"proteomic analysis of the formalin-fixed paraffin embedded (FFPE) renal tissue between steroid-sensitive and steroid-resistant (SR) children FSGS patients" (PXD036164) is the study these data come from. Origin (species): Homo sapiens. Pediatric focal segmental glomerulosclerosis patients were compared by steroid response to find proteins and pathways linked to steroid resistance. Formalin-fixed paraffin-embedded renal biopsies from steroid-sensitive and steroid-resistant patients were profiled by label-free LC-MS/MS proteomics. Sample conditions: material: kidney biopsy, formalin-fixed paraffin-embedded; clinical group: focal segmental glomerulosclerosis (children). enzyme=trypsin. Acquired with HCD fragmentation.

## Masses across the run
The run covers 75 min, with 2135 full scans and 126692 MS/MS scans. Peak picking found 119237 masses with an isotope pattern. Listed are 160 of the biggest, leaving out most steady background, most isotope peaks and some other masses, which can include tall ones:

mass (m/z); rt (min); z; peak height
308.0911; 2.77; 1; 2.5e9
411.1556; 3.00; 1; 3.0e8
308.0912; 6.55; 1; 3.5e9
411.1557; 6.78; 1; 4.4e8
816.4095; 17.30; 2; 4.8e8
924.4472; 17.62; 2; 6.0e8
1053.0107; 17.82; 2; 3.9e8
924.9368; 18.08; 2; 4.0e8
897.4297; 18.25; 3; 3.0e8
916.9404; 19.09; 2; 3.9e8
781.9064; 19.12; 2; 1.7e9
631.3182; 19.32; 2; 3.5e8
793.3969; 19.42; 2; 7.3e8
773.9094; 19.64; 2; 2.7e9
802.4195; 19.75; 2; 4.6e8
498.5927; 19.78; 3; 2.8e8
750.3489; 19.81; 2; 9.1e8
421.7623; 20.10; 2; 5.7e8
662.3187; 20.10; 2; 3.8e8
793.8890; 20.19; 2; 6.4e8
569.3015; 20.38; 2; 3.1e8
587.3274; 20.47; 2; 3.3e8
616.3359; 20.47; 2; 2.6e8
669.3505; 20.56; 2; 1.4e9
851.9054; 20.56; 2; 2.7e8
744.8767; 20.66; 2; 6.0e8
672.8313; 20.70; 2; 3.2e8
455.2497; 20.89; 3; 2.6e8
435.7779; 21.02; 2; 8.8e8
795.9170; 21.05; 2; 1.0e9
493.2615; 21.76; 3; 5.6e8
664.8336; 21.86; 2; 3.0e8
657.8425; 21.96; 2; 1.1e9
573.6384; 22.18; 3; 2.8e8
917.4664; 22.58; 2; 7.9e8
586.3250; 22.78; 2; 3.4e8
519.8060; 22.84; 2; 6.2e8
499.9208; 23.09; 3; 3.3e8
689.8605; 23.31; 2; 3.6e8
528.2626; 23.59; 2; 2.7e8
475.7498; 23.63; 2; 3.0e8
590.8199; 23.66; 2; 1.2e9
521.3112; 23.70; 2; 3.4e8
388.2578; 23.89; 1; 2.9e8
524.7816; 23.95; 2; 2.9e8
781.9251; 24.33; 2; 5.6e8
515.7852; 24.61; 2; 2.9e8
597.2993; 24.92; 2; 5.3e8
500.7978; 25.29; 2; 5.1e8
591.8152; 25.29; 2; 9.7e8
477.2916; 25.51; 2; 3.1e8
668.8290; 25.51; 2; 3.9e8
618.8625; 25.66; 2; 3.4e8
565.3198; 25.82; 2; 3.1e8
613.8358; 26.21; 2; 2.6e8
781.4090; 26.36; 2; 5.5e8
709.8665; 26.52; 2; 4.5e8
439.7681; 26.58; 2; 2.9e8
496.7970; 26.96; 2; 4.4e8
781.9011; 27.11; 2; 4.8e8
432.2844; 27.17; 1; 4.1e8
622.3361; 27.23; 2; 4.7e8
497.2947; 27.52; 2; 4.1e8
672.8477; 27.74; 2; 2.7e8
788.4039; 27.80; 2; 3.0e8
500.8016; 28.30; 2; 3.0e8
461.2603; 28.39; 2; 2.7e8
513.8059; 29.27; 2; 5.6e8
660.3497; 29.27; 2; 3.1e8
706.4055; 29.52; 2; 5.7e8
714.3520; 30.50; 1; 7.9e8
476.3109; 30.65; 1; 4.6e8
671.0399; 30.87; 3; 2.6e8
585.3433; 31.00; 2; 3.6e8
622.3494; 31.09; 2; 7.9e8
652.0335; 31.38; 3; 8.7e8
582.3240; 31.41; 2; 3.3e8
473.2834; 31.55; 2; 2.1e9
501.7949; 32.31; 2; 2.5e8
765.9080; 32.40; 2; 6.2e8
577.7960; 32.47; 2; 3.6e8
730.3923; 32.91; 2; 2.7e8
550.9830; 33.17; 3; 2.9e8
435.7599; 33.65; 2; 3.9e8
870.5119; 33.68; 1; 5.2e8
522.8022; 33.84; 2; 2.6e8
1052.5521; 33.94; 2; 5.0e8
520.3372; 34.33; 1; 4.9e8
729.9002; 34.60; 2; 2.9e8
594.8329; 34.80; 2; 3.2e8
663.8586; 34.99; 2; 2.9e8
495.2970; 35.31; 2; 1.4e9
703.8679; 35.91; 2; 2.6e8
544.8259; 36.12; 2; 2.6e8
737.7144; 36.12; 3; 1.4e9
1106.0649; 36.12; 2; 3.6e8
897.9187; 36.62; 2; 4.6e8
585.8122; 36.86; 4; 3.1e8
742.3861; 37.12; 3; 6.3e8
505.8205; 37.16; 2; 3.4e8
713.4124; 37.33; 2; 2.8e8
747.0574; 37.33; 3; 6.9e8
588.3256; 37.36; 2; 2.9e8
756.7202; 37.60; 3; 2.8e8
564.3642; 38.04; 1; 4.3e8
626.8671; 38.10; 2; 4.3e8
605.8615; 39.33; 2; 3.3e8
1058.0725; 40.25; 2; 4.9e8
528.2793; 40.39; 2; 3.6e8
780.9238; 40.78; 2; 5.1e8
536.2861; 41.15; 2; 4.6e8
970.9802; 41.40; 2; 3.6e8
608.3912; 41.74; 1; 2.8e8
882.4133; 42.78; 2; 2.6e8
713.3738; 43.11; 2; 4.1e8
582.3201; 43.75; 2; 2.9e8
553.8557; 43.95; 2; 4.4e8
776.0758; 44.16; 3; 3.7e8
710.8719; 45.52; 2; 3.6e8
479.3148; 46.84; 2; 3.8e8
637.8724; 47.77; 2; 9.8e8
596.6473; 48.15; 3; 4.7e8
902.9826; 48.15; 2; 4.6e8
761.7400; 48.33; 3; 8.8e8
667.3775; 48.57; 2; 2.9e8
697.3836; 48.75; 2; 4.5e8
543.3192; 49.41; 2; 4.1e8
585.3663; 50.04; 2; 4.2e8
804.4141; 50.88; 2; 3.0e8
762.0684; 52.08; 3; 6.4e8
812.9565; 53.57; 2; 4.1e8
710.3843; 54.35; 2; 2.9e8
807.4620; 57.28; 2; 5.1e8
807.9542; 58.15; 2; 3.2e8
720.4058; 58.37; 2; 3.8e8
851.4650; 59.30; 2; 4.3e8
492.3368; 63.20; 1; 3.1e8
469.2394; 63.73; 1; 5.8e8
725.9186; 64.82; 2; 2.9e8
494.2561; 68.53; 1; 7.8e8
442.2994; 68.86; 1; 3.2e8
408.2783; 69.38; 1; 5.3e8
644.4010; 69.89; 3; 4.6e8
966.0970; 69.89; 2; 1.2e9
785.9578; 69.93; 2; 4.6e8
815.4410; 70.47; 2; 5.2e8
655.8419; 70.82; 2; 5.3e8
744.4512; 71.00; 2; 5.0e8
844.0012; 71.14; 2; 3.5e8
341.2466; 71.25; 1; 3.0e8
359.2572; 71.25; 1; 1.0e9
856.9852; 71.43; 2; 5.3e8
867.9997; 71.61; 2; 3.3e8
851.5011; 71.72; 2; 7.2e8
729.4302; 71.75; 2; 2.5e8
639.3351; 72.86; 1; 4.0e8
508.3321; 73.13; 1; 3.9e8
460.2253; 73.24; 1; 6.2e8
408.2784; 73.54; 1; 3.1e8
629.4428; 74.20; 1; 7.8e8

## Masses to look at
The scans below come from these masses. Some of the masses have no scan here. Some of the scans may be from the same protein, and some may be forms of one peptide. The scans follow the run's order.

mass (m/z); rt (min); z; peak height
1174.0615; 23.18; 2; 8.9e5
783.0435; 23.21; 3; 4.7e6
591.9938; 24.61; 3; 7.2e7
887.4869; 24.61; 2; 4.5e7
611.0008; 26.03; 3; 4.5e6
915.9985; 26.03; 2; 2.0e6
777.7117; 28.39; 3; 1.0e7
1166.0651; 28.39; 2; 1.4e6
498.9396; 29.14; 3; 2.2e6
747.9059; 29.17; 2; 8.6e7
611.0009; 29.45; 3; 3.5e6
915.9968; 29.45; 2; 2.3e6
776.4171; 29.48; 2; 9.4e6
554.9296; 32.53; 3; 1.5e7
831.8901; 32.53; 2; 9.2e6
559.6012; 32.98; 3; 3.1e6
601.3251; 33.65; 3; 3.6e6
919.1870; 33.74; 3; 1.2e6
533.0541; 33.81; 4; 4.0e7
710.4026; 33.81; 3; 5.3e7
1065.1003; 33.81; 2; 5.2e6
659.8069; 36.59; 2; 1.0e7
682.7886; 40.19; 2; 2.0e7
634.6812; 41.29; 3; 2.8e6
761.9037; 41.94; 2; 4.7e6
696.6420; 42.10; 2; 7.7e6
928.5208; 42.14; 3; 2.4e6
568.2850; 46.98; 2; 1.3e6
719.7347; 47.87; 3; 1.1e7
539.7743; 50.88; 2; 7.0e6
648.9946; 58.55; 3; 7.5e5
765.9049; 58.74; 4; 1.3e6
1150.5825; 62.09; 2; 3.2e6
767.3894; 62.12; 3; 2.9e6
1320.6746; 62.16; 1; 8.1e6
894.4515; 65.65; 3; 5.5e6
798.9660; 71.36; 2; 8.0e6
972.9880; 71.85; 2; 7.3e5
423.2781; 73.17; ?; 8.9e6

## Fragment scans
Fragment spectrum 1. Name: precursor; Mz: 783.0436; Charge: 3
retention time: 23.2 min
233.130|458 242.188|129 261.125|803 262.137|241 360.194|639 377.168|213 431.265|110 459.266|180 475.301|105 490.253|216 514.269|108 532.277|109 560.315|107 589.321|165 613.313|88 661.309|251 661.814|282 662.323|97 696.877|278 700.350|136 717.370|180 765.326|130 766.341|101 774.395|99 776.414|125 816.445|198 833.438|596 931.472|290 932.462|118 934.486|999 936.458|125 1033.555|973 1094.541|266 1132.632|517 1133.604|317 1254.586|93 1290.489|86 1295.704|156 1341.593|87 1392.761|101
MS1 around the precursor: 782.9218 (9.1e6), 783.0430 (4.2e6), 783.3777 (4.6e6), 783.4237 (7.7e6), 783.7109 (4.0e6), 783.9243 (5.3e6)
First choice: IKPGYM(+15.99)GTAASC(+57.02)YDVQVIDDK - 0.99
Protein: Acyl-coenzyme A synthetase ACSM2B, mitochondrial (ACSM2B, Q68CK6)
Ion assignments: 262.137 = y2, 377.168 = y3, 490.253 = y4, 589.321 = y5, 717.370 = y6, 816.445 = y7, 931.472 = y8, 1094.541 = y9, 1254.586 = y10, 1341.593 = y11, 242.188 = b2, 766.341 = b14 2+, 700.350 = y6-NH3

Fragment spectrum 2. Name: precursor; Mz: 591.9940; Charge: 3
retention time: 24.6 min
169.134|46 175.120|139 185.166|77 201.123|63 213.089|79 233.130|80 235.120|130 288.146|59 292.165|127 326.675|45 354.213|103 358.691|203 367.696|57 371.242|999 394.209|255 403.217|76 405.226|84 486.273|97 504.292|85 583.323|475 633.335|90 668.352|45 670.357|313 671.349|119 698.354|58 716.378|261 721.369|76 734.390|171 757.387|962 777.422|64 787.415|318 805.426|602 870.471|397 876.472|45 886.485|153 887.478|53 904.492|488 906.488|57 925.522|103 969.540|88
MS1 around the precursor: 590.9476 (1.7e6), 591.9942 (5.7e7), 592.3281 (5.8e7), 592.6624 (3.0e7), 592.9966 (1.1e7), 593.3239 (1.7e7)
First choice: HPAVVETAVISSPDPVR - 0.99
Protein: Acyl-coenzyme A synthetase ACSM2B, mitochondrial (ACSM2B, Q68CK6) (or a close relative)
Ion assignments: 175.120 = y1, 371.242 = y3, 486.273 = y4, 583.323 = y5, 292.165 = y5 2+, 670.357 = y6, 757.387 = y7, 870.471 = y8, 969.540 = y9, 235.120 = b2, 405.226 = b4, 504.292 = b5, 633.335 = b6, 734.390 = b7, 367.696 = b7 2+, 805.426 = b8, 403.217 = b8 2+, 904.492 = b9, 354.213 = y3-NH3, 326.675 = y6-H2O 2+, 288.146 = b3-H2O, 716.378 = b7-H2O, 358.691 = b7-H2O 2+, 787.415 = b8-H2O, 394.209 = b8-H2O 2+, 886.485 = b9-H2O, 887.478 = prec 2+, 201.123 = int(IS), 213.089 = int(PD)

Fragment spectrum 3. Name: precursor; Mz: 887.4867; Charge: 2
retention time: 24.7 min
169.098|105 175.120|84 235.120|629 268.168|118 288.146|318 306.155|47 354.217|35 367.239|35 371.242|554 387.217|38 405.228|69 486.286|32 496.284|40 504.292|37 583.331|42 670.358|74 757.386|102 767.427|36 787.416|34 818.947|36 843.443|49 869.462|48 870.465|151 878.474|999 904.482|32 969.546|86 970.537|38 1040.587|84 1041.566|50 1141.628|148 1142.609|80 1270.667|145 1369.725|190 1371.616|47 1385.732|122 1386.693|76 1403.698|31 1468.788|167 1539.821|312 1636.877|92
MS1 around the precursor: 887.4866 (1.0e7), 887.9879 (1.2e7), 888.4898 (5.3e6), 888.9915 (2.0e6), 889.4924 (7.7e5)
The same neutral mass as scan 2, in a different charge state and at about the same time. Shared peaks include that scan's b9, y1, y3, y5, y6, y7, y8 and y9.
First choice: HPAVVETAVISSPDPVR - 0.99
Protein: Acyl-coenzyme A synthetase ACSM2B, mitochondrial (ACSM2B, Q68CK6) (or a close relative)
Ion assignments: 175.120 = y1, 371.242 = y3, 583.331 = y5, 670.358 = y6, 757.386 = y7, 870.465 = y8, 969.546 = y9, 1040.587 = y10, 1141.628 = y11, 1270.667 = y12, 1369.725 = y13, 1468.788 = y14, 1539.821 = y15, 1636.877 = y16, 818.947 = y16 2+, 235.120 = b2, 306.155 = b3, 405.228 = b4, 504.292 = b5, 904.482 = b9, 1403.698 = b14, 354.217 = y3-NH3, 288.146 = b3-H2O, 387.217 = b4-H2O, 486.286 = b5-H2O, 787.416 = b8-H2O, 1385.732 = b14-H2O, 878.474 = prec-H2O 2+, 169.098 = int(PA), 268.168 = int(PAV)

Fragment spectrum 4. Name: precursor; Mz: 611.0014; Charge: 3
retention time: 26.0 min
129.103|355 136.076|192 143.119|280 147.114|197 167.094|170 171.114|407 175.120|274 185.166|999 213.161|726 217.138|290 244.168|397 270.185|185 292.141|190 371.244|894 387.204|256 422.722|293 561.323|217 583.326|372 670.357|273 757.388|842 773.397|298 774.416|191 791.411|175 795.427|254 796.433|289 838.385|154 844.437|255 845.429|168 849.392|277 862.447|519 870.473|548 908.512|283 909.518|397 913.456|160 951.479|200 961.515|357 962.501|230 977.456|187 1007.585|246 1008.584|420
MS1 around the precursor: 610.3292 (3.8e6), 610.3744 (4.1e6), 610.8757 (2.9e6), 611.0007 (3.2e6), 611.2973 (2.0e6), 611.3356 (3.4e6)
Compared with scan 2, the neutral mass is about 57.02 Da heavier. The peaks in common include scan 2's y1, y3, y5, y6, y7 and y8. Moved by the same mass: scan 2's b2 to 292.141, b5 to 561.323, b7 to 791.411, b8 to 862.447, b9 to 961.515.
First choice: H(+57.02)PAVVETAVISSPDPVR - 0.70 / another sequence or form - 0.30
Protein: Acyl-coenzyme A synthetase ACSM2B, mitochondrial (ACSM2B, Q68CK6) (or a close relative), if the peptide is right
Ion assignments: 175.120 = y1, 371.244 = y3, 583.326 = y5, 670.357 = y6, 757.388 = y7, 870.473 = y8, 292.141 = b2, 561.323 = b5, 791.411 = b7, 862.447 = b8, 961.515 = b9, 773.397 = b7-H2O, 387.204 = b7-H2O 2+, 844.437 = b8-H2O, 422.722 = b8-H2O 2+, 167.094 = a1, 143.119 = int(AV-CO), 171.114 = int(AV), 185.166 = int(VI-CO), 213.161 = int(VI), 270.185 = int(AVV)

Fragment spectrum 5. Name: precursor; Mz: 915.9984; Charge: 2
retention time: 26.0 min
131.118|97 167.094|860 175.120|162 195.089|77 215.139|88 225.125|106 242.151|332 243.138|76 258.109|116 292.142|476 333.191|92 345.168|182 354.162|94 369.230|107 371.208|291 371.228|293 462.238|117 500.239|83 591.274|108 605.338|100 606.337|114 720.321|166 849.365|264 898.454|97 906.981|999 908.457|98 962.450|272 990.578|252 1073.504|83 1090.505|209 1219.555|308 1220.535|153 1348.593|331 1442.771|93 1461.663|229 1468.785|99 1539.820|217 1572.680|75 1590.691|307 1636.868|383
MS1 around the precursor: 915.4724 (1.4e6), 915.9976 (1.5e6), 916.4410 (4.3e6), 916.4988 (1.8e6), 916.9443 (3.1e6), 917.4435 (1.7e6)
First choice: H(+57.02)PAVVETAVISSPDPVR - 0.40 / another sequence or form - 0.60
Protein: Acyl-coenzyme A synthetase ACSM2B, mitochondrial (ACSM2B, Q68CK6) (or a close relative), if the peptide is right
Ion assignments: 175.120 = y1, 1468.785 = y14, 1539.820 = y15, 1636.868 = y16, 292.142 = b2, 462.238 = b4, 345.168 = b3-H2O, 167.094 = a1, 906.981 = prec-H2O 2+, 371.228 = int(AVIS)

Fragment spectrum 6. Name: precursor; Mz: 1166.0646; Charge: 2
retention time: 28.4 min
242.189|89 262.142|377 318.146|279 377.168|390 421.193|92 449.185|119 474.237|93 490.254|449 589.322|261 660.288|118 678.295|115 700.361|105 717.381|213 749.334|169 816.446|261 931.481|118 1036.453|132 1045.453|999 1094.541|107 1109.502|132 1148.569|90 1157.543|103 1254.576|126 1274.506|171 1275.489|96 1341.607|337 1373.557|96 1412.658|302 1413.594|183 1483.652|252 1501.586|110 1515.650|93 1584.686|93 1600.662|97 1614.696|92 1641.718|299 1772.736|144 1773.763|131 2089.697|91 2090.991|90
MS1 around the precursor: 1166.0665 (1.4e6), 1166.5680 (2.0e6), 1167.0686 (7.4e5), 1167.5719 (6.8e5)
Compared with scan 1, this peptide measures about 15.99 Da lighter. Recurring here: that scan's y4, y5, y6, y7, y8, y9, y10 and y11.
First choice: IKPGYMGTAASC(+57.02)YDVQVIDDK - 0.99
Protein: Acyl-coenzyme A synthetase ACSM2B, mitochondrial (ACSM2B, Q68CK6)
Ion assignments: 262.142 = y2, 377.168 = y3, 490.254 = y4, 589.322 = y5, 717.381 = y6, 816.446 = y7, 931.481 = y8, 1094.541 = y9, 1254.576 = y10, 1341.607 = y11, 1412.658 = y12, 1483.652 = y13, 1641.718 = y15, 1045.453 = y19 2+, 1109.502 = y20 2+, 242.189 = b2, 1515.650 = b14, 700.361 = y6-NH3, 1036.453 = y19-H2O 2+, 749.334 = b14-H2O 2+, 1157.543 = prec-NH3 2+, 318.146 = int(PGY), 449.185 = int(PGYM)

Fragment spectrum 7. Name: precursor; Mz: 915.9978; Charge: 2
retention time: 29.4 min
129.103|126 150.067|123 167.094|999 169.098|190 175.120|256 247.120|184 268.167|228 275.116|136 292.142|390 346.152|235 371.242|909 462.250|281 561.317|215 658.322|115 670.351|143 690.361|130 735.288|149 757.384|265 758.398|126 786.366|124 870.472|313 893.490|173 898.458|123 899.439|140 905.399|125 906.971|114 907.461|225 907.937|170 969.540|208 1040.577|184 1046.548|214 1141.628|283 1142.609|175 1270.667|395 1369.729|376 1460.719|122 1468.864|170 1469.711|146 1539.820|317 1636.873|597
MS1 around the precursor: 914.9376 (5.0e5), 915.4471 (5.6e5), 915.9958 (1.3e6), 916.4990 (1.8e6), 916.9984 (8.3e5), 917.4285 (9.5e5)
Compared with scan 2, this peptide measures about 57.02 Da heavier. Shared peaks include that scan's y1, y3, y6, y7, y8 and y9. Shifted by that mass: scan 2's b2 to 292.142, b4 to 462.250, b5 to 561.317, b6 to 690.361.
First choice: H(+57.02)PAVVETAVISSPDPVR - 0.70 / (+57.02)-HPAVVETAVISSPDPVR - 0.15
Protein: Acyl-coenzyme A synthetase ACSM2B, mitochondrial (ACSM2B, Q68CK6) (or a close relative)
Ion assignments, assuming the first: 175.120 = y1, 371.242 = y3, 670.351 = y6, 757.384 = y7, 870.472 = y8, 969.540 = y9, 1040.577 = y10, 1141.628 = y11, 1270.667 = y12, 1369.729 = y13, 1539.820 = y15, 1636.873 = y16, 292.142 = b2, 462.250 = b4, 561.317 = b5, 690.361 = b6, 1460.719 = b14, 167.094 = a1, 906.971 = prec-H2O 2+, 169.098 = int(PA), 268.167 = int(PAV)

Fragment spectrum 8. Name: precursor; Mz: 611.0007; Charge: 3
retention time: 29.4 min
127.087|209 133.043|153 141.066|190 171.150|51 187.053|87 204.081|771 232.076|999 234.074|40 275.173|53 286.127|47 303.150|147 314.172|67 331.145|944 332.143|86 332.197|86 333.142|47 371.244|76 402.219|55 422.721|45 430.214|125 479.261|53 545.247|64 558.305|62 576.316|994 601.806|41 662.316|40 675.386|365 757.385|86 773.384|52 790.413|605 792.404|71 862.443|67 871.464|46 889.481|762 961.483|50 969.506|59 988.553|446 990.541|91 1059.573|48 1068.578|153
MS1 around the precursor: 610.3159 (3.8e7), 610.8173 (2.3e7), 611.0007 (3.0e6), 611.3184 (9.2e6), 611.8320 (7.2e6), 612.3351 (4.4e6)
First choice: no reliable match

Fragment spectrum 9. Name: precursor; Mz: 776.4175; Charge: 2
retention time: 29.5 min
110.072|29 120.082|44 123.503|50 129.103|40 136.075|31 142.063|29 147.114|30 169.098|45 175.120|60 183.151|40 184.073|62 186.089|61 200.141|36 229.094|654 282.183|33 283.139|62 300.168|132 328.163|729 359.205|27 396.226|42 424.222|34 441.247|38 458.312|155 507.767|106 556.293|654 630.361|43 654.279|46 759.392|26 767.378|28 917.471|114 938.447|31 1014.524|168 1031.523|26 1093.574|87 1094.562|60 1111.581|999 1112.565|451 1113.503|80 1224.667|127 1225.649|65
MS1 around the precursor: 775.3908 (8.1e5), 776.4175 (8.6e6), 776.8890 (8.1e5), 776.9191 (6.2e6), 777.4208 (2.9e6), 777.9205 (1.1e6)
First choice: (+57.02)-GNVLPPGTEGDIGIR - 0.70 / another sequence or form - 0.30
Protein: Acyl-coenzyme A synthetase ACSM2B, mitochondrial (ACSM2B, Q68CK6) (or a close relative), if the peptide is right
Ion assignments: 175.120 = y1, 458.312 = y4, 630.361 = y6, 917.471 = y9, 1014.524 = y10, 507.767 = y10 2+, 1111.581 = y11, 556.293 = y11 2+, 1224.667 = y12, 229.094 = b2, 328.163 = b3, 441.247 = b4, 1093.574 = y11-H2O, 1094.562 = y11-NH3, 424.222 = b4-NH3, 300.168 = a3

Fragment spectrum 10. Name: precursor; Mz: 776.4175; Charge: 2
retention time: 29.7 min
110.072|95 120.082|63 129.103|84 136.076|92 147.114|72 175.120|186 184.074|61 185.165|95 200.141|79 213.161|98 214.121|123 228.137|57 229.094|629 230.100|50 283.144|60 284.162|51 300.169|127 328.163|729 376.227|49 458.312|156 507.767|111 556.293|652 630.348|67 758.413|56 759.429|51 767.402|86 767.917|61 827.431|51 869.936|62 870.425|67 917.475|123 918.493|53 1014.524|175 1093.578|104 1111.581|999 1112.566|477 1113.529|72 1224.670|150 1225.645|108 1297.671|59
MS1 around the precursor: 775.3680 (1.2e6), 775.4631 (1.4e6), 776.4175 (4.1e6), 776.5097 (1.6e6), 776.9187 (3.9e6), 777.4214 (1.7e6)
First choice: (+57.02)-GNVLPPGTEGDIGIR - 0.70 / another sequence or form - 0.30
Protein: Acyl-coenzyme A synthetase ACSM2B, mitochondrial (ACSM2B, Q68CK6) (or a close relative), if the peptide is right
Ion assignments: 175.120 = y1, 458.312 = y4, 917.475 = y9, 1014.524 = y10, 507.767 = y10 2+, 1111.581 = y11, 556.293 = y11 2+, 1224.670 = y12, 229.094 = b2, 328.163 = b3, 1093.578 = y11-H2O, 300.169 = a3, 767.402 = prec-H2O 2+, 185.165 = int(VL-CO), 213.161 = int(VL), 214.121 = int(NV)

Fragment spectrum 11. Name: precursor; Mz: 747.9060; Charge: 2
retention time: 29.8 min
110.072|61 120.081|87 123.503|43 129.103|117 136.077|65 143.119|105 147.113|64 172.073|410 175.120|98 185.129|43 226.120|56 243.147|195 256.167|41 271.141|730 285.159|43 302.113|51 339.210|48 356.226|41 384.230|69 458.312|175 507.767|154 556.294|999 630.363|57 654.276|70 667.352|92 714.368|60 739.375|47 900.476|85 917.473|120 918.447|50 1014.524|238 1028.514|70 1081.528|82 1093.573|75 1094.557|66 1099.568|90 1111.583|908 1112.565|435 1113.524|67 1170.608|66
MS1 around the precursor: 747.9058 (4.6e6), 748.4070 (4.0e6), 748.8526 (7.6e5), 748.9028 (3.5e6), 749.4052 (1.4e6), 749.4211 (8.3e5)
First choice: GNVLPPGTEGDIGIR - 0.99
Protein: Acyl-coenzyme A synthetase ACSM2B, mitochondrial (ACSM2B, Q68CK6) (or a close relative)
Ion assignments: 175.120 = y1, 458.312 = y4, 630.363 = y6, 917.473 = y9, 1014.524 = y10, 507.767 = y10 2+, 1111.583 = y11, 556.294 = y11 2+, 172.073 = b2, 271.141 = b3, 384.230 = b4, 1093.573 = y11-H2O, 1094.557 = y11-NH3, 243.147 = a3

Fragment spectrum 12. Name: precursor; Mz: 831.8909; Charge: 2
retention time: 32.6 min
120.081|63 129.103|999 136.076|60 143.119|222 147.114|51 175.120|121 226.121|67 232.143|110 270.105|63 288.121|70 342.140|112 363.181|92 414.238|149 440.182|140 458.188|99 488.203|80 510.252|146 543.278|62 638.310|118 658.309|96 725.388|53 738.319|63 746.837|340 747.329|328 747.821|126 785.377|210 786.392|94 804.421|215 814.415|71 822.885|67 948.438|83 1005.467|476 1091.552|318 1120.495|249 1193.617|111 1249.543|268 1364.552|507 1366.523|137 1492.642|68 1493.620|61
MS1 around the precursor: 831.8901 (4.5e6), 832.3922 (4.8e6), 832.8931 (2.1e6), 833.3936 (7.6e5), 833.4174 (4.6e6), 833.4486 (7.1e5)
First choice: GIKDEDGYFQFMGR - 0.99
Protein: Acyl-coenzyme A synthetase ACSM2B, mitochondrial (ACSM2B, Q68CK6) (or a close relative)
Ion assignments: 175.120 = y1, 232.143 = y2, 363.181 = y3, 510.252 = y4, 638.310 = y5, 785.377 = y6, 948.438 = y7, 1005.467 = y8, 1120.495 = y9, 1249.543 = y10, 1364.552 = y11, 1492.642 = y12, 746.837 = y12 2+, 414.238 = b4, 543.278 = b5, 658.309 = b6, 738.319 = y12-NH3 2+, 143.119 = a2, 822.885 = prec-H2O 2+, 488.203 = int(KDED), 120.081 = imm(F), 136.076 = imm(Y)

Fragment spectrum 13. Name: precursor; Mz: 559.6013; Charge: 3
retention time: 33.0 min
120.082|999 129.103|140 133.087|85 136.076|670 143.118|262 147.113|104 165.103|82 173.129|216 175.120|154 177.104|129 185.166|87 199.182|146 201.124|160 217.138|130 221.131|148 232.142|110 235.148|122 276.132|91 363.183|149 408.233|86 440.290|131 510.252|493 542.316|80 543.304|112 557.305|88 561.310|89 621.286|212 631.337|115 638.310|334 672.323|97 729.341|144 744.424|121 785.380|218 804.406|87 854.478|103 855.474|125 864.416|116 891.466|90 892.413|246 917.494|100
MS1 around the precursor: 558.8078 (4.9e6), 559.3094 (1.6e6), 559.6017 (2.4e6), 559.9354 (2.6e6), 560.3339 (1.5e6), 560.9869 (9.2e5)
First choice: GIK(+14.02)DEDGYFQFMGR - 0.50 / GIKDE(+14.02)DGYFQFMGR - 0.20 / GIKD(+14.02)EDGYFQFMGR - 0.15 / another sequence or form - 0.15
Protein: Acyl-coenzyme A synthetase ACSM2B, mitochondrial (ACSM2B, Q68CK6) (or a close relative)
Ion assignments, assuming the first: 175.120 = y1, 232.142 = y2, 363.183 = y3, 510.252 = y4, 638.310 = y5, 785.380 = y6, 672.323 = b6, 729.341 = b7, 892.413 = b8, 621.286 = y5-NH3, 143.118 = a2, 864.416 = a8, 120.082 = imm(F), 136.076 = imm(Y)

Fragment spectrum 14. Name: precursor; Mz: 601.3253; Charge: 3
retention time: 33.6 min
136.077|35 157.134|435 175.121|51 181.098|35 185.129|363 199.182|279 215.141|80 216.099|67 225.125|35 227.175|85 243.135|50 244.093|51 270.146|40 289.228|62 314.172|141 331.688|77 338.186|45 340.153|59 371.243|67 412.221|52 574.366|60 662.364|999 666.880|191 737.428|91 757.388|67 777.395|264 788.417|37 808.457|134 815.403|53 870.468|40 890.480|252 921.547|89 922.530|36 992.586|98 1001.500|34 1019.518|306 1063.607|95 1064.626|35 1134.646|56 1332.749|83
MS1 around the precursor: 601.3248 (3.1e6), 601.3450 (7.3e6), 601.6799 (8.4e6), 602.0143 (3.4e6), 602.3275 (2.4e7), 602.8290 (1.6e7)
First choice: (+27.99)-HPAVVETAVISSPDPVR - 0.40 / another sequence or form - 0.60
Protein: Acyl-coenzyme A synthetase ACSM2B, mitochondrial (ACSM2B, Q68CK6) (or a close relative), if the peptide is right
Ion assignments: 175.121 = y1, 371.243 = y3, 757.388 = y7, 870.468 = y8, 815.403 = b8-H2O

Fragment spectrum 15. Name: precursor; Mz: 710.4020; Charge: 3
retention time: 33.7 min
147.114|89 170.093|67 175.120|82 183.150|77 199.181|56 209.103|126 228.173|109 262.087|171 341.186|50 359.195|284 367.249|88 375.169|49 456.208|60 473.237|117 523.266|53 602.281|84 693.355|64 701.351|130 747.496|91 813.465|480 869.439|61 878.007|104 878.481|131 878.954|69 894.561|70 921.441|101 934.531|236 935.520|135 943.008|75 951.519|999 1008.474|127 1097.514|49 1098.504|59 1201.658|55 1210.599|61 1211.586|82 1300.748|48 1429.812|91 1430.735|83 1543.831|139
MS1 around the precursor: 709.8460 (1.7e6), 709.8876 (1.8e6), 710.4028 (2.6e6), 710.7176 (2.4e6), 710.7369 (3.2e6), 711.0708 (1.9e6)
First choice: VKPIRPIGIFSGYVENPDK - 0.99
Protein: Acyl-coenzyme A synthetase ACSM2B, mitochondrial (ACSM2B, Q68CK6)
Ion assignments: 147.114 = y1, 359.195 = y3, 473.237 = y4, 602.281 = y5, 701.351 = y6, 921.441 = y8, 1008.474 = y9, 951.519 = y17 2+, 228.173 = b2, 934.531 = b17 2+, 341.186 = y3-H2O, 456.208 = y4-NH3, 943.008 = y17-NH3 2+, 367.249 = int(PIR)

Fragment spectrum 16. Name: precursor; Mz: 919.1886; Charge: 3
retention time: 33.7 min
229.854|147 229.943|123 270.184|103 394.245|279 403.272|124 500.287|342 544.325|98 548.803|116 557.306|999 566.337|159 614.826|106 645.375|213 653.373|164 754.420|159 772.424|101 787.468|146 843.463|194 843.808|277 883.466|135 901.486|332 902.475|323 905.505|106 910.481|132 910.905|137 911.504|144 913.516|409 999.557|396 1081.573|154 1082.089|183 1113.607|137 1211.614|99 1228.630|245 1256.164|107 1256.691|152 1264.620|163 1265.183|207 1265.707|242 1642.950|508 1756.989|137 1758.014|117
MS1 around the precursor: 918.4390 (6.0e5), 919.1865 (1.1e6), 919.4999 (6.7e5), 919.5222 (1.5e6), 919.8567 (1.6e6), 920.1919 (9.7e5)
First choice: VKPIRPIGIFSGYVENPDKTAANIR - 0.60 / another sequence or form - 0.40
Protein: Acyl-coenzyme A synthetase ACSM2B, mitochondrial (ACSM2B, Q68CK6), if the peptide is right
Ion assignments: 544.325 = y5, 645.375 = y6, 1228.630 = y11, 614.826 = y11 2+, 1081.573 = y20 2+, 843.463 = y23 3+, 1211.614 = y11-NH3, 1256.164 = y23-NH3 2+, 913.516 = prec-NH3 3+

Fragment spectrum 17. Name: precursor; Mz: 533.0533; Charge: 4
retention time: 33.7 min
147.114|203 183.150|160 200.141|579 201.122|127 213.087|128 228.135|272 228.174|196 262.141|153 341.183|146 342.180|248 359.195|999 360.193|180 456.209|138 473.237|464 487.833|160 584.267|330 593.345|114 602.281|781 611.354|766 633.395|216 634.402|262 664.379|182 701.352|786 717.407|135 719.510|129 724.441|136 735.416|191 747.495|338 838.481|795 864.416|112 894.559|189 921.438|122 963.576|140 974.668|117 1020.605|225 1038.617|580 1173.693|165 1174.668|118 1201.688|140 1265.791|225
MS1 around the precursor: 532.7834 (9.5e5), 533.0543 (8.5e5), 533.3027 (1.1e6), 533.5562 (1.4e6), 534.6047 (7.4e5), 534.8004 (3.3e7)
Same neutral mass as scan 15, at another charge and at about the same time. Shared peaks include scan 15's b2, y1, y3, y4, y5, y6 and y8.
First choice: VKPIRPIGIFSGYVENPDK - 0.99
Protein: Acyl-coenzyme A synthetase ACSM2B, mitochondrial (ACSM2B, Q68CK6)
Ion assignments: 147.114 = y1, 262.141 = y2, 359.195 = y3, 473.237 = y4, 602.281 = y5, 701.352 = y6, 864.416 = y7, 921.438 = y8, 228.174 = b2, 974.668 = b9, 487.833 = b9 2+, 1265.791 = b12, 633.395 = b12 2+, 341.183 = y3-H2O, 456.209 = y4-NH3, 584.267 = y5-H2O, 213.087 = int(PD)

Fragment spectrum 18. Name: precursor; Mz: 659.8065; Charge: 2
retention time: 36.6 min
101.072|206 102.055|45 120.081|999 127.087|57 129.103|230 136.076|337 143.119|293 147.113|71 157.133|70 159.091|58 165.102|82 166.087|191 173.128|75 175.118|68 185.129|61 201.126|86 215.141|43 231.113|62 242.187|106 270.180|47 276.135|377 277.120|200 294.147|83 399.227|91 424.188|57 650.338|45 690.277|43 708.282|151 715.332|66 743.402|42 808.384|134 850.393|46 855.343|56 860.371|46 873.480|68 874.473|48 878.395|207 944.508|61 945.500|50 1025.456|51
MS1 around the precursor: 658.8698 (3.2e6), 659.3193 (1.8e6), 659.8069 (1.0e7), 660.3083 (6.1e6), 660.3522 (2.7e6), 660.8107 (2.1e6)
First choice: GIKDEDGYFQF - 0.85 / another sequence or form - 0.15
Protein: Acyl-coenzyme A synthetase ACSM2B, mitochondrial (ACSM2B, Q68CK6) (or a close relative)
Ion assignments: 166.087 = y1, 294.147 = y2, 715.332 = b7, 878.395 = b8, 1025.456 = b9, 276.135 = y2-H2O, 277.120 = y2-NH3, 424.188 = y3-NH3, 143.119 = a2, 850.393 = a8, 242.187 = int(IK), 101.072 = imm(Q), 102.055 = imm(E), 120.081 = imm(F), 136.076 = imm(Y)

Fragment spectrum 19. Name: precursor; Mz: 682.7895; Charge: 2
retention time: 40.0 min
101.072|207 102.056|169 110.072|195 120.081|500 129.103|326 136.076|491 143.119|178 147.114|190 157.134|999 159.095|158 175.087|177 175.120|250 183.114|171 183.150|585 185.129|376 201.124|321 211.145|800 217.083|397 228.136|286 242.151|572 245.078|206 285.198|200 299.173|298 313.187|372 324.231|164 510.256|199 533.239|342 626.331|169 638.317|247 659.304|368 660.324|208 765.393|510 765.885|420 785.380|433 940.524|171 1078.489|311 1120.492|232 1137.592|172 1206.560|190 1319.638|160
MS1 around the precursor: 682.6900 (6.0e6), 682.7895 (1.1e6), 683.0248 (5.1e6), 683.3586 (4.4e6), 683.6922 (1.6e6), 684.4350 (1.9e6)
Compared with scan 12, this peptide measures about 298.20 Da lighter. Shared peaks include that scan's y1, y4, y5, y6 and y9. Shifted by that mass: that scan's b5 to 245.078 (b2 here).
First choice: DEDGYFQFMGR - 0.99
Protein: Acyl-coenzyme A synthetase ACSM2B, mitochondrial (ACSM2B, Q68CK6) (or a close relative)
Ion assignments: 175.120 = y1, 510.256 = y4, 638.317 = y5, 785.380 = y6, 1120.492 = y9, 245.078 = b2, 217.083 = a2, 101.072 = imm(Q), 102.056 = imm(E), 120.081 = imm(F), 136.076 = imm(Y)

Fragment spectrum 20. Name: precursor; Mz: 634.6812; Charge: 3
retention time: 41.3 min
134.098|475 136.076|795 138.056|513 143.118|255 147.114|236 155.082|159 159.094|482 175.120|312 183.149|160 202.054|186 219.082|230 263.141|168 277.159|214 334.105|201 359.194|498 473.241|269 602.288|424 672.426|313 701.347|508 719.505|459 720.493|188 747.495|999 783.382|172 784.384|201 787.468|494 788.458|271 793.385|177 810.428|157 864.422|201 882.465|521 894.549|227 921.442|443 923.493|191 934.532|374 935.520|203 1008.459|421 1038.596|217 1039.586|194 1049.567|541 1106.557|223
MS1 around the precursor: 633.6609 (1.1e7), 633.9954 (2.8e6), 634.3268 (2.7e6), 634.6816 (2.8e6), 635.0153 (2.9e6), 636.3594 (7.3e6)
Against scan 17, this peptide measures about 227.16 Da lighter. The peaks in common include that scan's y1, y3, y4, y5, y6, y7 and y8. Moved by the same mass: scan 17's b9 to 747.495 (b7 here).
First choice: PIRPIGIFSGYVENPDK - 0.99
Protein: Acyl-coenzyme A synthetase ACSM2B, mitochondrial (ACSM2B, Q68CK6)
Ion assignments: 147.114 = y1, 359.194 = y3, 473.241 = y4, 602.288 = y5, 701.347 = y6, 864.422 = y7, 921.442 = y8, 1008.459 = y9, 747.495 = b7, 894.549 = b8, 1038.596 = b10, 175.120 = b3-H2O 2+, 183.149 = a2, 263.141 = int(YV), 136.076 = imm(Y)

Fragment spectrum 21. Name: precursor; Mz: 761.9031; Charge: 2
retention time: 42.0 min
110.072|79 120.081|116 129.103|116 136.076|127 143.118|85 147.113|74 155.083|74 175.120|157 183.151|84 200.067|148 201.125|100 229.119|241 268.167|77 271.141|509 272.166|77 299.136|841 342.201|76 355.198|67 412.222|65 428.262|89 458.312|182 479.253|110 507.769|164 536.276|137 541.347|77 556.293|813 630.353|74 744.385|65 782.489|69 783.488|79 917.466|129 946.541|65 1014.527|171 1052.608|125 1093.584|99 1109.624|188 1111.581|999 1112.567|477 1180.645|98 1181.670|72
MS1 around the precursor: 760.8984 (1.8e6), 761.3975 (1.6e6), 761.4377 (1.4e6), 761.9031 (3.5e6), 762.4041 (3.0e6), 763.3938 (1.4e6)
Against scan 11, the neutral mass is about 27.99 Da heavier. Recurring here: that scan's y1, y4, y6, y9, y10, y10 2+, y11 and y11 2+. Shifted by that mass: that scan's b2 to 200.067, b3 to 299.136, b4 to 412.222.
First choice: (+27.99)-GNVLPPGTEGDIGIR - 0.85 / another sequence or form - 0.15
Protein: Acyl-coenzyme A synthetase ACSM2B, mitochondrial (ACSM2B, Q68CK6) (or a close relative)
Ion assignments: 175.120 = y1, 458.312 = y4, 630.353 = y6, 917.466 = y9, 1014.527 = y10, 507.769 = y10 2+, 1111.581 = y11, 556.293 = y11 2+, 200.067 = b2, 299.136 = b3, 412.222 = b4, 271.141 = a3, 155.083 = int(PG), 201.125 = int(DI-CO), 229.119 = int(DI)

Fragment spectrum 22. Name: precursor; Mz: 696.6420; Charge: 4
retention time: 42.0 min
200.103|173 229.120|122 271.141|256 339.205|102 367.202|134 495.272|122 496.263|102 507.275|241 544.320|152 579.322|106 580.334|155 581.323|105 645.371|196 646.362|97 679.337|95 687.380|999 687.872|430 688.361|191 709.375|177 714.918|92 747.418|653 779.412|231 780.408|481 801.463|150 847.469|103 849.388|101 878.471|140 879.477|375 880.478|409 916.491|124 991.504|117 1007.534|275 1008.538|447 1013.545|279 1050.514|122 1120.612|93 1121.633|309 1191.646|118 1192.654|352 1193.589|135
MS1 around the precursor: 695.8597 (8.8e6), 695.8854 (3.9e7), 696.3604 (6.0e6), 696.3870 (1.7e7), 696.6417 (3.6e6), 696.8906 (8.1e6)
First choice: VKPIRPIGIFSGYVENPDK(+27.99)TAANIR - 0.40 / another sequence or form - 0.60
Protein: Acyl-coenzyme A synthetase ACSM2B, mitochondrial (ACSM2B, Q68CK6), if the peptide is right
Ion assignments: 544.320 = y5, 645.371 = y6, 801.463 = y7, 916.491 = y8, 1013.545 = y9, 507.275 = y9 2+, 714.918 = b13 2+, 1120.612 = b20 2+, 747.418 = b20 3+, 1191.646 = b22 2+

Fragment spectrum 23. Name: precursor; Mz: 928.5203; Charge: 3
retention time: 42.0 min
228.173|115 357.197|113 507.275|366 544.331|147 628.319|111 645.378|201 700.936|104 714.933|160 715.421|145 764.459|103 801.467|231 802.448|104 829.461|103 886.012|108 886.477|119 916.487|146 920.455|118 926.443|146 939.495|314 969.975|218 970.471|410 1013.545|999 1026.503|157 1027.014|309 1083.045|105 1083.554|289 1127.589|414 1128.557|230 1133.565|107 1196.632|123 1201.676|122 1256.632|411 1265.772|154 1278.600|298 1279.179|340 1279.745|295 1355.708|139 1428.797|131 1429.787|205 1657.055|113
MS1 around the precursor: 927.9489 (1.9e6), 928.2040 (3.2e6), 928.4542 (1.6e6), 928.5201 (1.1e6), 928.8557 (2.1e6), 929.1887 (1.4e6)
First choice: VKPIRPIGIFSGYVENPDK(+27.99)TAANIR - 0.40 / another sequence or form - 0.60
Protein: Acyl-coenzyme A synthetase ACSM2B, mitochondrial (ACSM2B, Q68CK6), if the peptide is right
Ion assignments: 544.331 = y5, 645.378 = y6, 801.467 = y7, 916.487 = y8, 1013.545 = y9, 507.275 = y9 2+, 1127.589 = y10, 1256.632 = y11, 1355.708 = y12, 228.173 = b2, 1265.772 = b12, 714.933 = b13 2+, 764.459 = b14 2+, 886.012 = b16 2+

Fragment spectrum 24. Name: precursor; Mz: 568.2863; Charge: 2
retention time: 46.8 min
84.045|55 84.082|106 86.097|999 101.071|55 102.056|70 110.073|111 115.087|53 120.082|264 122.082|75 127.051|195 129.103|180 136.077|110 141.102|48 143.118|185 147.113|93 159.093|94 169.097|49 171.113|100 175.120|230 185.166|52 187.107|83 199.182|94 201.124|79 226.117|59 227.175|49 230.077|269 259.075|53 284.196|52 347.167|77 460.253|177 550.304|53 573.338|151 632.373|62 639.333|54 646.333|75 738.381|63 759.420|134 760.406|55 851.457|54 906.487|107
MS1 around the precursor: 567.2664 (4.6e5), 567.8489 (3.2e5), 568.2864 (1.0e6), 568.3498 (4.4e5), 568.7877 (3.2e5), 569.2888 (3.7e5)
First choice: (+57.02)-GDFWLLGDR - 0.70 / another sequence or form - 0.30
Protein: Acyl-coenzyme A synthetase ACSM2B, mitochondrial (ACSM2B, Q68CK6) (or a close relative), if the peptide is right
Ion assignments: 175.120 = y1, 347.167 = y3, 460.253 = y4, 573.338 = y5, 759.420 = y6, 906.487 = y7, 230.077 = b2, 143.118 = int(LG-CO), 171.113 = int(LG), 199.182 = int(LL-CO), 227.175 = int(LL), 284.196 = int(LLG), 86.097 = imm(L/I), 120.082 = imm(F), 159.093 = imm(W)

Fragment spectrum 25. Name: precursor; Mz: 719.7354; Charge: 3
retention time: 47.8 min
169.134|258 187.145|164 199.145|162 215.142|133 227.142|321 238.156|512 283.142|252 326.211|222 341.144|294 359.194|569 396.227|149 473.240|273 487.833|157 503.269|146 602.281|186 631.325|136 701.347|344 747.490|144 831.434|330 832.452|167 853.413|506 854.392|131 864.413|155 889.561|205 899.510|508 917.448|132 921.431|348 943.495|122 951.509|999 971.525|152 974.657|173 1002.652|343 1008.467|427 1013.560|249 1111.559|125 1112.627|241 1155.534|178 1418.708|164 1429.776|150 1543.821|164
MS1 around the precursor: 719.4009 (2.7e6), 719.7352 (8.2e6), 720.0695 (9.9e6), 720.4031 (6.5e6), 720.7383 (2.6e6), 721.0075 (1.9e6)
Relative to scan 15, the neutral mass is about 28.00 Da heavier. Recurring here: that scan's y3, y4, y5, y6, y8, y9 and y17 2+.
First choice: VK(+27.99)PIRPIGIFSGYVENPDK - 0.50 / (+27.99)-VKPIRPIGIFSGYVENPDK - 0.35
Protein: Acyl-coenzyme A synthetase ACSM2B, mitochondrial (ACSM2B, Q68CK6)
Ion assignments, assuming the first: 359.194 = y3, 473.240 = y4, 602.281 = y5, 701.347 = y6, 864.413 = y7, 921.431 = y8, 1008.467 = y9, 1155.534 = y10, 951.509 = y17 2+, 889.561 = b8, 1002.652 = b9, 238.156 = b2-H2O, 974.657 = a9, 341.144 = int(ENP)

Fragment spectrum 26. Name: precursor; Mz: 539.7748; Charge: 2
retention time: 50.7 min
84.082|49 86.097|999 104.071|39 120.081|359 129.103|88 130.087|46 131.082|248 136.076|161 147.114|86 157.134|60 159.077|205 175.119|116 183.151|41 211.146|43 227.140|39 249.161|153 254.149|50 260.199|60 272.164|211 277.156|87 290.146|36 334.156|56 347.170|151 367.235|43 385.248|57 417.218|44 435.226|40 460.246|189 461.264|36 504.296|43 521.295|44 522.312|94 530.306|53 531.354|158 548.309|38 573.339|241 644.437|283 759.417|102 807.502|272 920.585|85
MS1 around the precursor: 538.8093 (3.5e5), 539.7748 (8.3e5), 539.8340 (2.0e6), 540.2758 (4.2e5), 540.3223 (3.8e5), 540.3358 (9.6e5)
First choice: GDFWLLGDR - 0.99
Protein: Acyl-coenzyme A synthetase ACSM2B, mitochondrial (ACSM2B, Q68CK6) (or a close relative)
Ion assignments: 175.119 = y1, 290.146 = y2, 347.170 = y3, 460.246 = y4, 573.339 = y5, 759.417 = y6, 334.156 = int(FW), 86.097 = imm(L/I), 120.081 = imm(F)

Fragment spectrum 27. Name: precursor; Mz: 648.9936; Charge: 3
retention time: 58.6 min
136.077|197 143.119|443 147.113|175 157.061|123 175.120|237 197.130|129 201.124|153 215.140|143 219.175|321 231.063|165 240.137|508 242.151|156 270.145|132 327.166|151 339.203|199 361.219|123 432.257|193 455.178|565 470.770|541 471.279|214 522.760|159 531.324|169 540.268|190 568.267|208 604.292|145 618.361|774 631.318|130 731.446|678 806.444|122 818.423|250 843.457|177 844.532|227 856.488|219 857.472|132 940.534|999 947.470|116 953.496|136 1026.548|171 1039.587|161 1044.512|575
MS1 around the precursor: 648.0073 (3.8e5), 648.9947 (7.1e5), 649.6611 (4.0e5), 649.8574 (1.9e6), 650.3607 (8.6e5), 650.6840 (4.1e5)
First choice: C(+57.02)LAGGESLLPETLENWR - 0.90
Protein: Acyl-coenzyme A synthetase ACSM2B, mitochondrial (ACSM2B, Q68CK6)
Ion assignments: 175.120 = y1, 604.292 = y4, 818.423 = y6, 947.470 = y7, 1044.512 = y8, 522.760 = y8 2+

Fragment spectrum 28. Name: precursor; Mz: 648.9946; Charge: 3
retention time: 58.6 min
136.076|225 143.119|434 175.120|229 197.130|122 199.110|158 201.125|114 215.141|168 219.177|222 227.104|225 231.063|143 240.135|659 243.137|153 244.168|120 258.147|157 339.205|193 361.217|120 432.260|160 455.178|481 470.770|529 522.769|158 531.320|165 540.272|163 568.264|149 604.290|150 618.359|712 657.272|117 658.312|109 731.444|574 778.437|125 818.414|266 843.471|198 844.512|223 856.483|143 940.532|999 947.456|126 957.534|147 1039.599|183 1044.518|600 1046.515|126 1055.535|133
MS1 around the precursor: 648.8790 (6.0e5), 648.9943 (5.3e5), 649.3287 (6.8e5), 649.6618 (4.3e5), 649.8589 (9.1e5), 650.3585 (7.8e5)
The same precursor as scan 27 and at about the same time. Recurring here: scan 27's y1, y4, y6, y7, y8 and y8 2+.
First choice: C(+57.02)LAGGESLLPETLENWR - 0.90
Protein: Acyl-coenzyme A synthetase ACSM2B, mitochondrial (ACSM2B, Q68CK6)
Ion assignments: 175.120 = y1, 604.290 = y4, 818.414 = y6, 947.456 = y7, 1044.518 = y8, 522.769 = y8 2+, 657.272 = b7-H2O

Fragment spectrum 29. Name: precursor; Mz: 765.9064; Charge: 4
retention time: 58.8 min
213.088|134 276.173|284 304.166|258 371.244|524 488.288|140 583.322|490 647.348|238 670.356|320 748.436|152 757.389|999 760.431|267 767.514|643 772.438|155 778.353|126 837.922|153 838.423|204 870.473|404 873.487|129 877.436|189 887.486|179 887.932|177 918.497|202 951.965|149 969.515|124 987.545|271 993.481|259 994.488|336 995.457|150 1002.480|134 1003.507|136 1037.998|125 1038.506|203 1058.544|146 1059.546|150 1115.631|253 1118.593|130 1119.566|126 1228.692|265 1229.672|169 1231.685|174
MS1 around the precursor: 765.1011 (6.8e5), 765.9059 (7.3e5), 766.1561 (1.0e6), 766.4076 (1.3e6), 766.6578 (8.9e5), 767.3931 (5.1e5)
First choice: IGPSEVEN(+0.98)ALM(+15.99)KHPAVVETAVISSPDPVR with an M+1 precursor - 0.60 / another sequence or form - 0.40
Protein: Acyl-coenzyme A synthetase ACSM2B, mitochondrial (ACSM2B, Q68CK6), if the peptide is right
Ion assignments: 371.244 = y3, 583.322 = y5, 670.356 = y6, 757.389 = y7, 870.473 = y8, 887.486 = y17 2+, 994.488 = b10-NH3

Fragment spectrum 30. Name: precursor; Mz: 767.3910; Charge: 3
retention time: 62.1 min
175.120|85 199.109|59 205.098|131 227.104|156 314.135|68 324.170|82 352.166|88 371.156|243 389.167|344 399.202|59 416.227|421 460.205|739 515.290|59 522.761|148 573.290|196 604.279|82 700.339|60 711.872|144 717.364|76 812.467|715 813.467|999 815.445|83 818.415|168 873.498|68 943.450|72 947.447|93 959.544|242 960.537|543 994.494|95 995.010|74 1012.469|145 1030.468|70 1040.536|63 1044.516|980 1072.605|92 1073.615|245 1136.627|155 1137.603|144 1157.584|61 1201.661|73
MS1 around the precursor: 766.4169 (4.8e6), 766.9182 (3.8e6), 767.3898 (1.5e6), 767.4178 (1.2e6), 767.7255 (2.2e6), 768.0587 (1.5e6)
Compared with scan 28, this peptide measures about 355.19 Da heavier. The peaks in common include that scan's y1, y4, y6, y7, y8 and y8 2+.
First choice: LQNC(+57.02)LAGGESLLPETLENWR - 0.90
Protein: Acyl-coenzyme A synthetase ACSM2B, mitochondrial (ACSM2B, Q68CK6)
Ion assignments: 175.120 = y1, 604.279 = y4, 717.364 = y5, 818.415 = y6, 947.447 = y7, 1044.516 = y8, 522.761 = y8 2+, 1157.584 = y9, 700.339 = b6, 1030.468 = b10, 1012.469 = b10-H2O

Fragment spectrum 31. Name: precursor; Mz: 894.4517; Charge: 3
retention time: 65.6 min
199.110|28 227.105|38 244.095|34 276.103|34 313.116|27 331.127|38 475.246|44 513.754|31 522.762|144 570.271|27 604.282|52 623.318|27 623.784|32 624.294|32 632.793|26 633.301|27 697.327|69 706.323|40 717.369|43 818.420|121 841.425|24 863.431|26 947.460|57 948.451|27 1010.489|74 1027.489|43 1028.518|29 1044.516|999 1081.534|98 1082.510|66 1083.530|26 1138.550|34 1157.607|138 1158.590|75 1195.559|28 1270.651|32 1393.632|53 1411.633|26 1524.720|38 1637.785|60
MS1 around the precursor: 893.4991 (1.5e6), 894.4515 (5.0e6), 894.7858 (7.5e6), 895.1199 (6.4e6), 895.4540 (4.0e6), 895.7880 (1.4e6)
Relative to scan 30, the neutral mass is about 381.18 Da heavier. Recurring here: that scan's y4, y5, y6, y7, y8, y8 2+ and y9. Moved by the same mass: that scan's b6 to 1081.534 (b9 here), b10 to 1411.633 (b13 here).
First choice: FPHLQNC(+57.02)LAGGESLLPETLENWR - 0.99
Protein: Acyl-coenzyme A synthetase ACSM2B, mitochondrial (ACSM2B, Q68CK6)
Ion assignments: 475.246 = y3, 604.282 = y4, 717.369 = y5, 818.420 = y6, 947.460 = y7, 1044.516 = y8, 522.762 = y8 2+, 1157.607 = y9, 623.318 = b5, 1010.489 = b8, 1081.534 = b9, 1138.550 = b10, 1195.559 = b11, 1411.633 = b13, 706.323 = b13 2+, 1524.720 = b14, 1637.785 = b15, 1027.489 = y8-NH3, 513.754 = y8-H2O 2+, 1393.632 = b13-H2O, 697.327 = b13-H2O 2+, 199.110 = int(PE-CO), 227.105 = int(PE), 244.095 = int(EN), 331.127 = int(GGES)

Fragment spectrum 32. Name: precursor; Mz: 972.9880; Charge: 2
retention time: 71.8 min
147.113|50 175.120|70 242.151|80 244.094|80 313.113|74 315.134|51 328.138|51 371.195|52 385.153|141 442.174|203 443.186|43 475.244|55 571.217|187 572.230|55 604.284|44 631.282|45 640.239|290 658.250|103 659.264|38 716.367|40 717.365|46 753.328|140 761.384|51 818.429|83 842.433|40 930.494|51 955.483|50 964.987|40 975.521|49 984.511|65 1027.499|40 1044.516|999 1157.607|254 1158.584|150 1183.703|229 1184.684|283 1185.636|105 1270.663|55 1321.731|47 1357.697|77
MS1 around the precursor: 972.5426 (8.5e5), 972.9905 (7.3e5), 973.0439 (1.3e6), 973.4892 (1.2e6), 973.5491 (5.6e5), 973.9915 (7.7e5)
Same neutral mass as scan 28, in a different charge state, but 13 min later. The peaks in common include scan 28's y1, y4, y6 and y8.
First choice: C(+57.02)LAGGESLLPETLENWR - 0.99
Protein: Acyl-coenzyme A synthetase ACSM2B, mitochondrial (ACSM2B, Q68CK6)
Ion assignments: 175.120 = y1, 475.244 = y3, 604.284 = y4, 717.365 = y5, 818.429 = y6, 1044.516 = y8, 1157.607 = y9, 1270.663 = y10, 1357.697 = y11, 1027.499 = y8-NH3, 242.151 = int(LAG), 244.094 = int(GGE), 315.134 = int(AGGE)

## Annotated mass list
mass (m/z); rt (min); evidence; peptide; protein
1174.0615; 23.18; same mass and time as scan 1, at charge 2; IKPGYM(+15.99)GTAASC(+57.02)YDVQVIDDK; ACSM2B
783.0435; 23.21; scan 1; IKPGYM(+15.99)GTAASC(+57.02)YDVQVIDDK; ACSM2B
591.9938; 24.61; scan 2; HPAVVETAVISSPDPVR; ACSM2B (or a close relative)
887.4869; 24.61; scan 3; HPAVVETAVISSPDPVR; ACSM2B (or a close relative)
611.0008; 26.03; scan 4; H(+57.02)PAVVETAVISSPDPVR (uncertain); ACSM2B (or a close relative), if the peptide is right
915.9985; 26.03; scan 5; H(+57.02)PAVVETAVISSPDPVR (only a guess); ACSM2B (or a close relative), if the peptide is right
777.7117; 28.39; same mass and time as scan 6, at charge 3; IKPGYMGTAASC(+57.02)YDVQVIDDK; ACSM2B
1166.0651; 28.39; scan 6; IKPGYMGTAASC(+57.02)YDVQVIDDK; ACSM2B
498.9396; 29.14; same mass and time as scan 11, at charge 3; GNVLPPGTEGDIGIR; ACSM2B (or a close relative)
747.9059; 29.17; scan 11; GNVLPPGTEGDIGIR; ACSM2B (or a close relative)
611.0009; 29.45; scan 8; no label; -
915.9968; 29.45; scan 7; H(+57.02)PAVVETAVISSPDPVR (site uncertain); ACSM2B (or a close relative)
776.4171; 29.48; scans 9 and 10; (+57.02)-GNVLPPGTEGDIGIR (uncertain); ACSM2B (or a close relative), if the peptide is right
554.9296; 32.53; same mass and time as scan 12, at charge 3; GIKDEDGYFQFMGR; ACSM2B (or a close relative)
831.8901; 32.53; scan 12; GIKDEDGYFQFMGR; ACSM2B (or a close relative)
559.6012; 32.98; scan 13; GIK(+14.02)DEDGYFQFMGR (site uncertain); ACSM2B (or a close relative)
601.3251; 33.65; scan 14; (+27.99)-HPAVVETAVISSPDPVR (only a guess); ACSM2B (or a close relative), if the peptide is right
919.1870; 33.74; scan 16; VKPIRPIGIFSGYVENPDKTAANIR (uncertain); ACSM2B, if the peptide is right
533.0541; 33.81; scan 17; VKPIRPIGIFSGYVENPDK; ACSM2B
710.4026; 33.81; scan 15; VKPIRPIGIFSGYVENPDK; ACSM2B
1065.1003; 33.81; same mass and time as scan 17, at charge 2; VKPIRPIGIFSGYVENPDK; ACSM2B
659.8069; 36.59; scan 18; GIKDEDGYFQF; ACSM2B (or a close relative)
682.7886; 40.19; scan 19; DEDGYFQFMGR; ACSM2B (or a close relative)
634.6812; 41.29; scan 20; PIRPIGIFSGYVENPDK; ACSM2B
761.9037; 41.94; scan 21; (+27.99)-GNVLPPGTEGDIGIR; ACSM2B (or a close relative)
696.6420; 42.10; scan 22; VKPIRPIGIFSGYVENPDK(+27.99)TAANIR (only a guess); ACSM2B, if the peptide is right
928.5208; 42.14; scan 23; VKPIRPIGIFSGYVENPDK(+27.99)TAANIR (only a guess); ACSM2B, if the peptide is right
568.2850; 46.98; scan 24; (+57.02)-GDFWLLGDR (uncertain); ACSM2B (or a close relative), if the peptide is right
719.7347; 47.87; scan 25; VK(+27.99)PIRPIGIFSGYVENPDK (site uncertain); ACSM2B
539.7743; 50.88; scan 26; GDFWLLGDR; ACSM2B (or a close relative)
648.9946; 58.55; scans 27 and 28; C(+57.02)LAGGESLLPETLENWR; ACSM2B
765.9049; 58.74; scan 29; IGPSEVEN(+0.98)ALM(+15.99)KHPAVVETAVISSPDPVR with an M+1 precursor (uncertain); ACSM2B, if the peptide is right
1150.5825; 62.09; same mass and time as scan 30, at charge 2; LQNC(+57.02)LAGGESLLPETLENWR; ACSM2B
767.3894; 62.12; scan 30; LQNC(+57.02)LAGGESLLPETLENWR; ACSM2B
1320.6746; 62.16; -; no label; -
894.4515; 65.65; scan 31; FPHLQNC(+57.02)LAGGESLLPETLENWR; ACSM2B
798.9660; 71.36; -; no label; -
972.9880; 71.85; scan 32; C(+57.02)LAGGESLLPETLENWR; ACSM2B
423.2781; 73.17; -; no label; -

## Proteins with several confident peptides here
- Scans 1, 2, 3, 6, 7, 11, 12, 13, 15, 17, 18, 19, 20, 21, 25, 26, 27, 28, 30, 31 and 32: 12 peptides of Acyl-coenzyme A synthetase ACSM2B, mitochondrial (ACSM2B, Q68CK6). These scans cover residues 328-350, 378-432, 439-461 and 485-501 of its 577 residues. 6 of the peptides could also come from a close relative. Scans 4, 5, 9, 10, 14, 16, 22, 23, 24 and 29 may belong here too.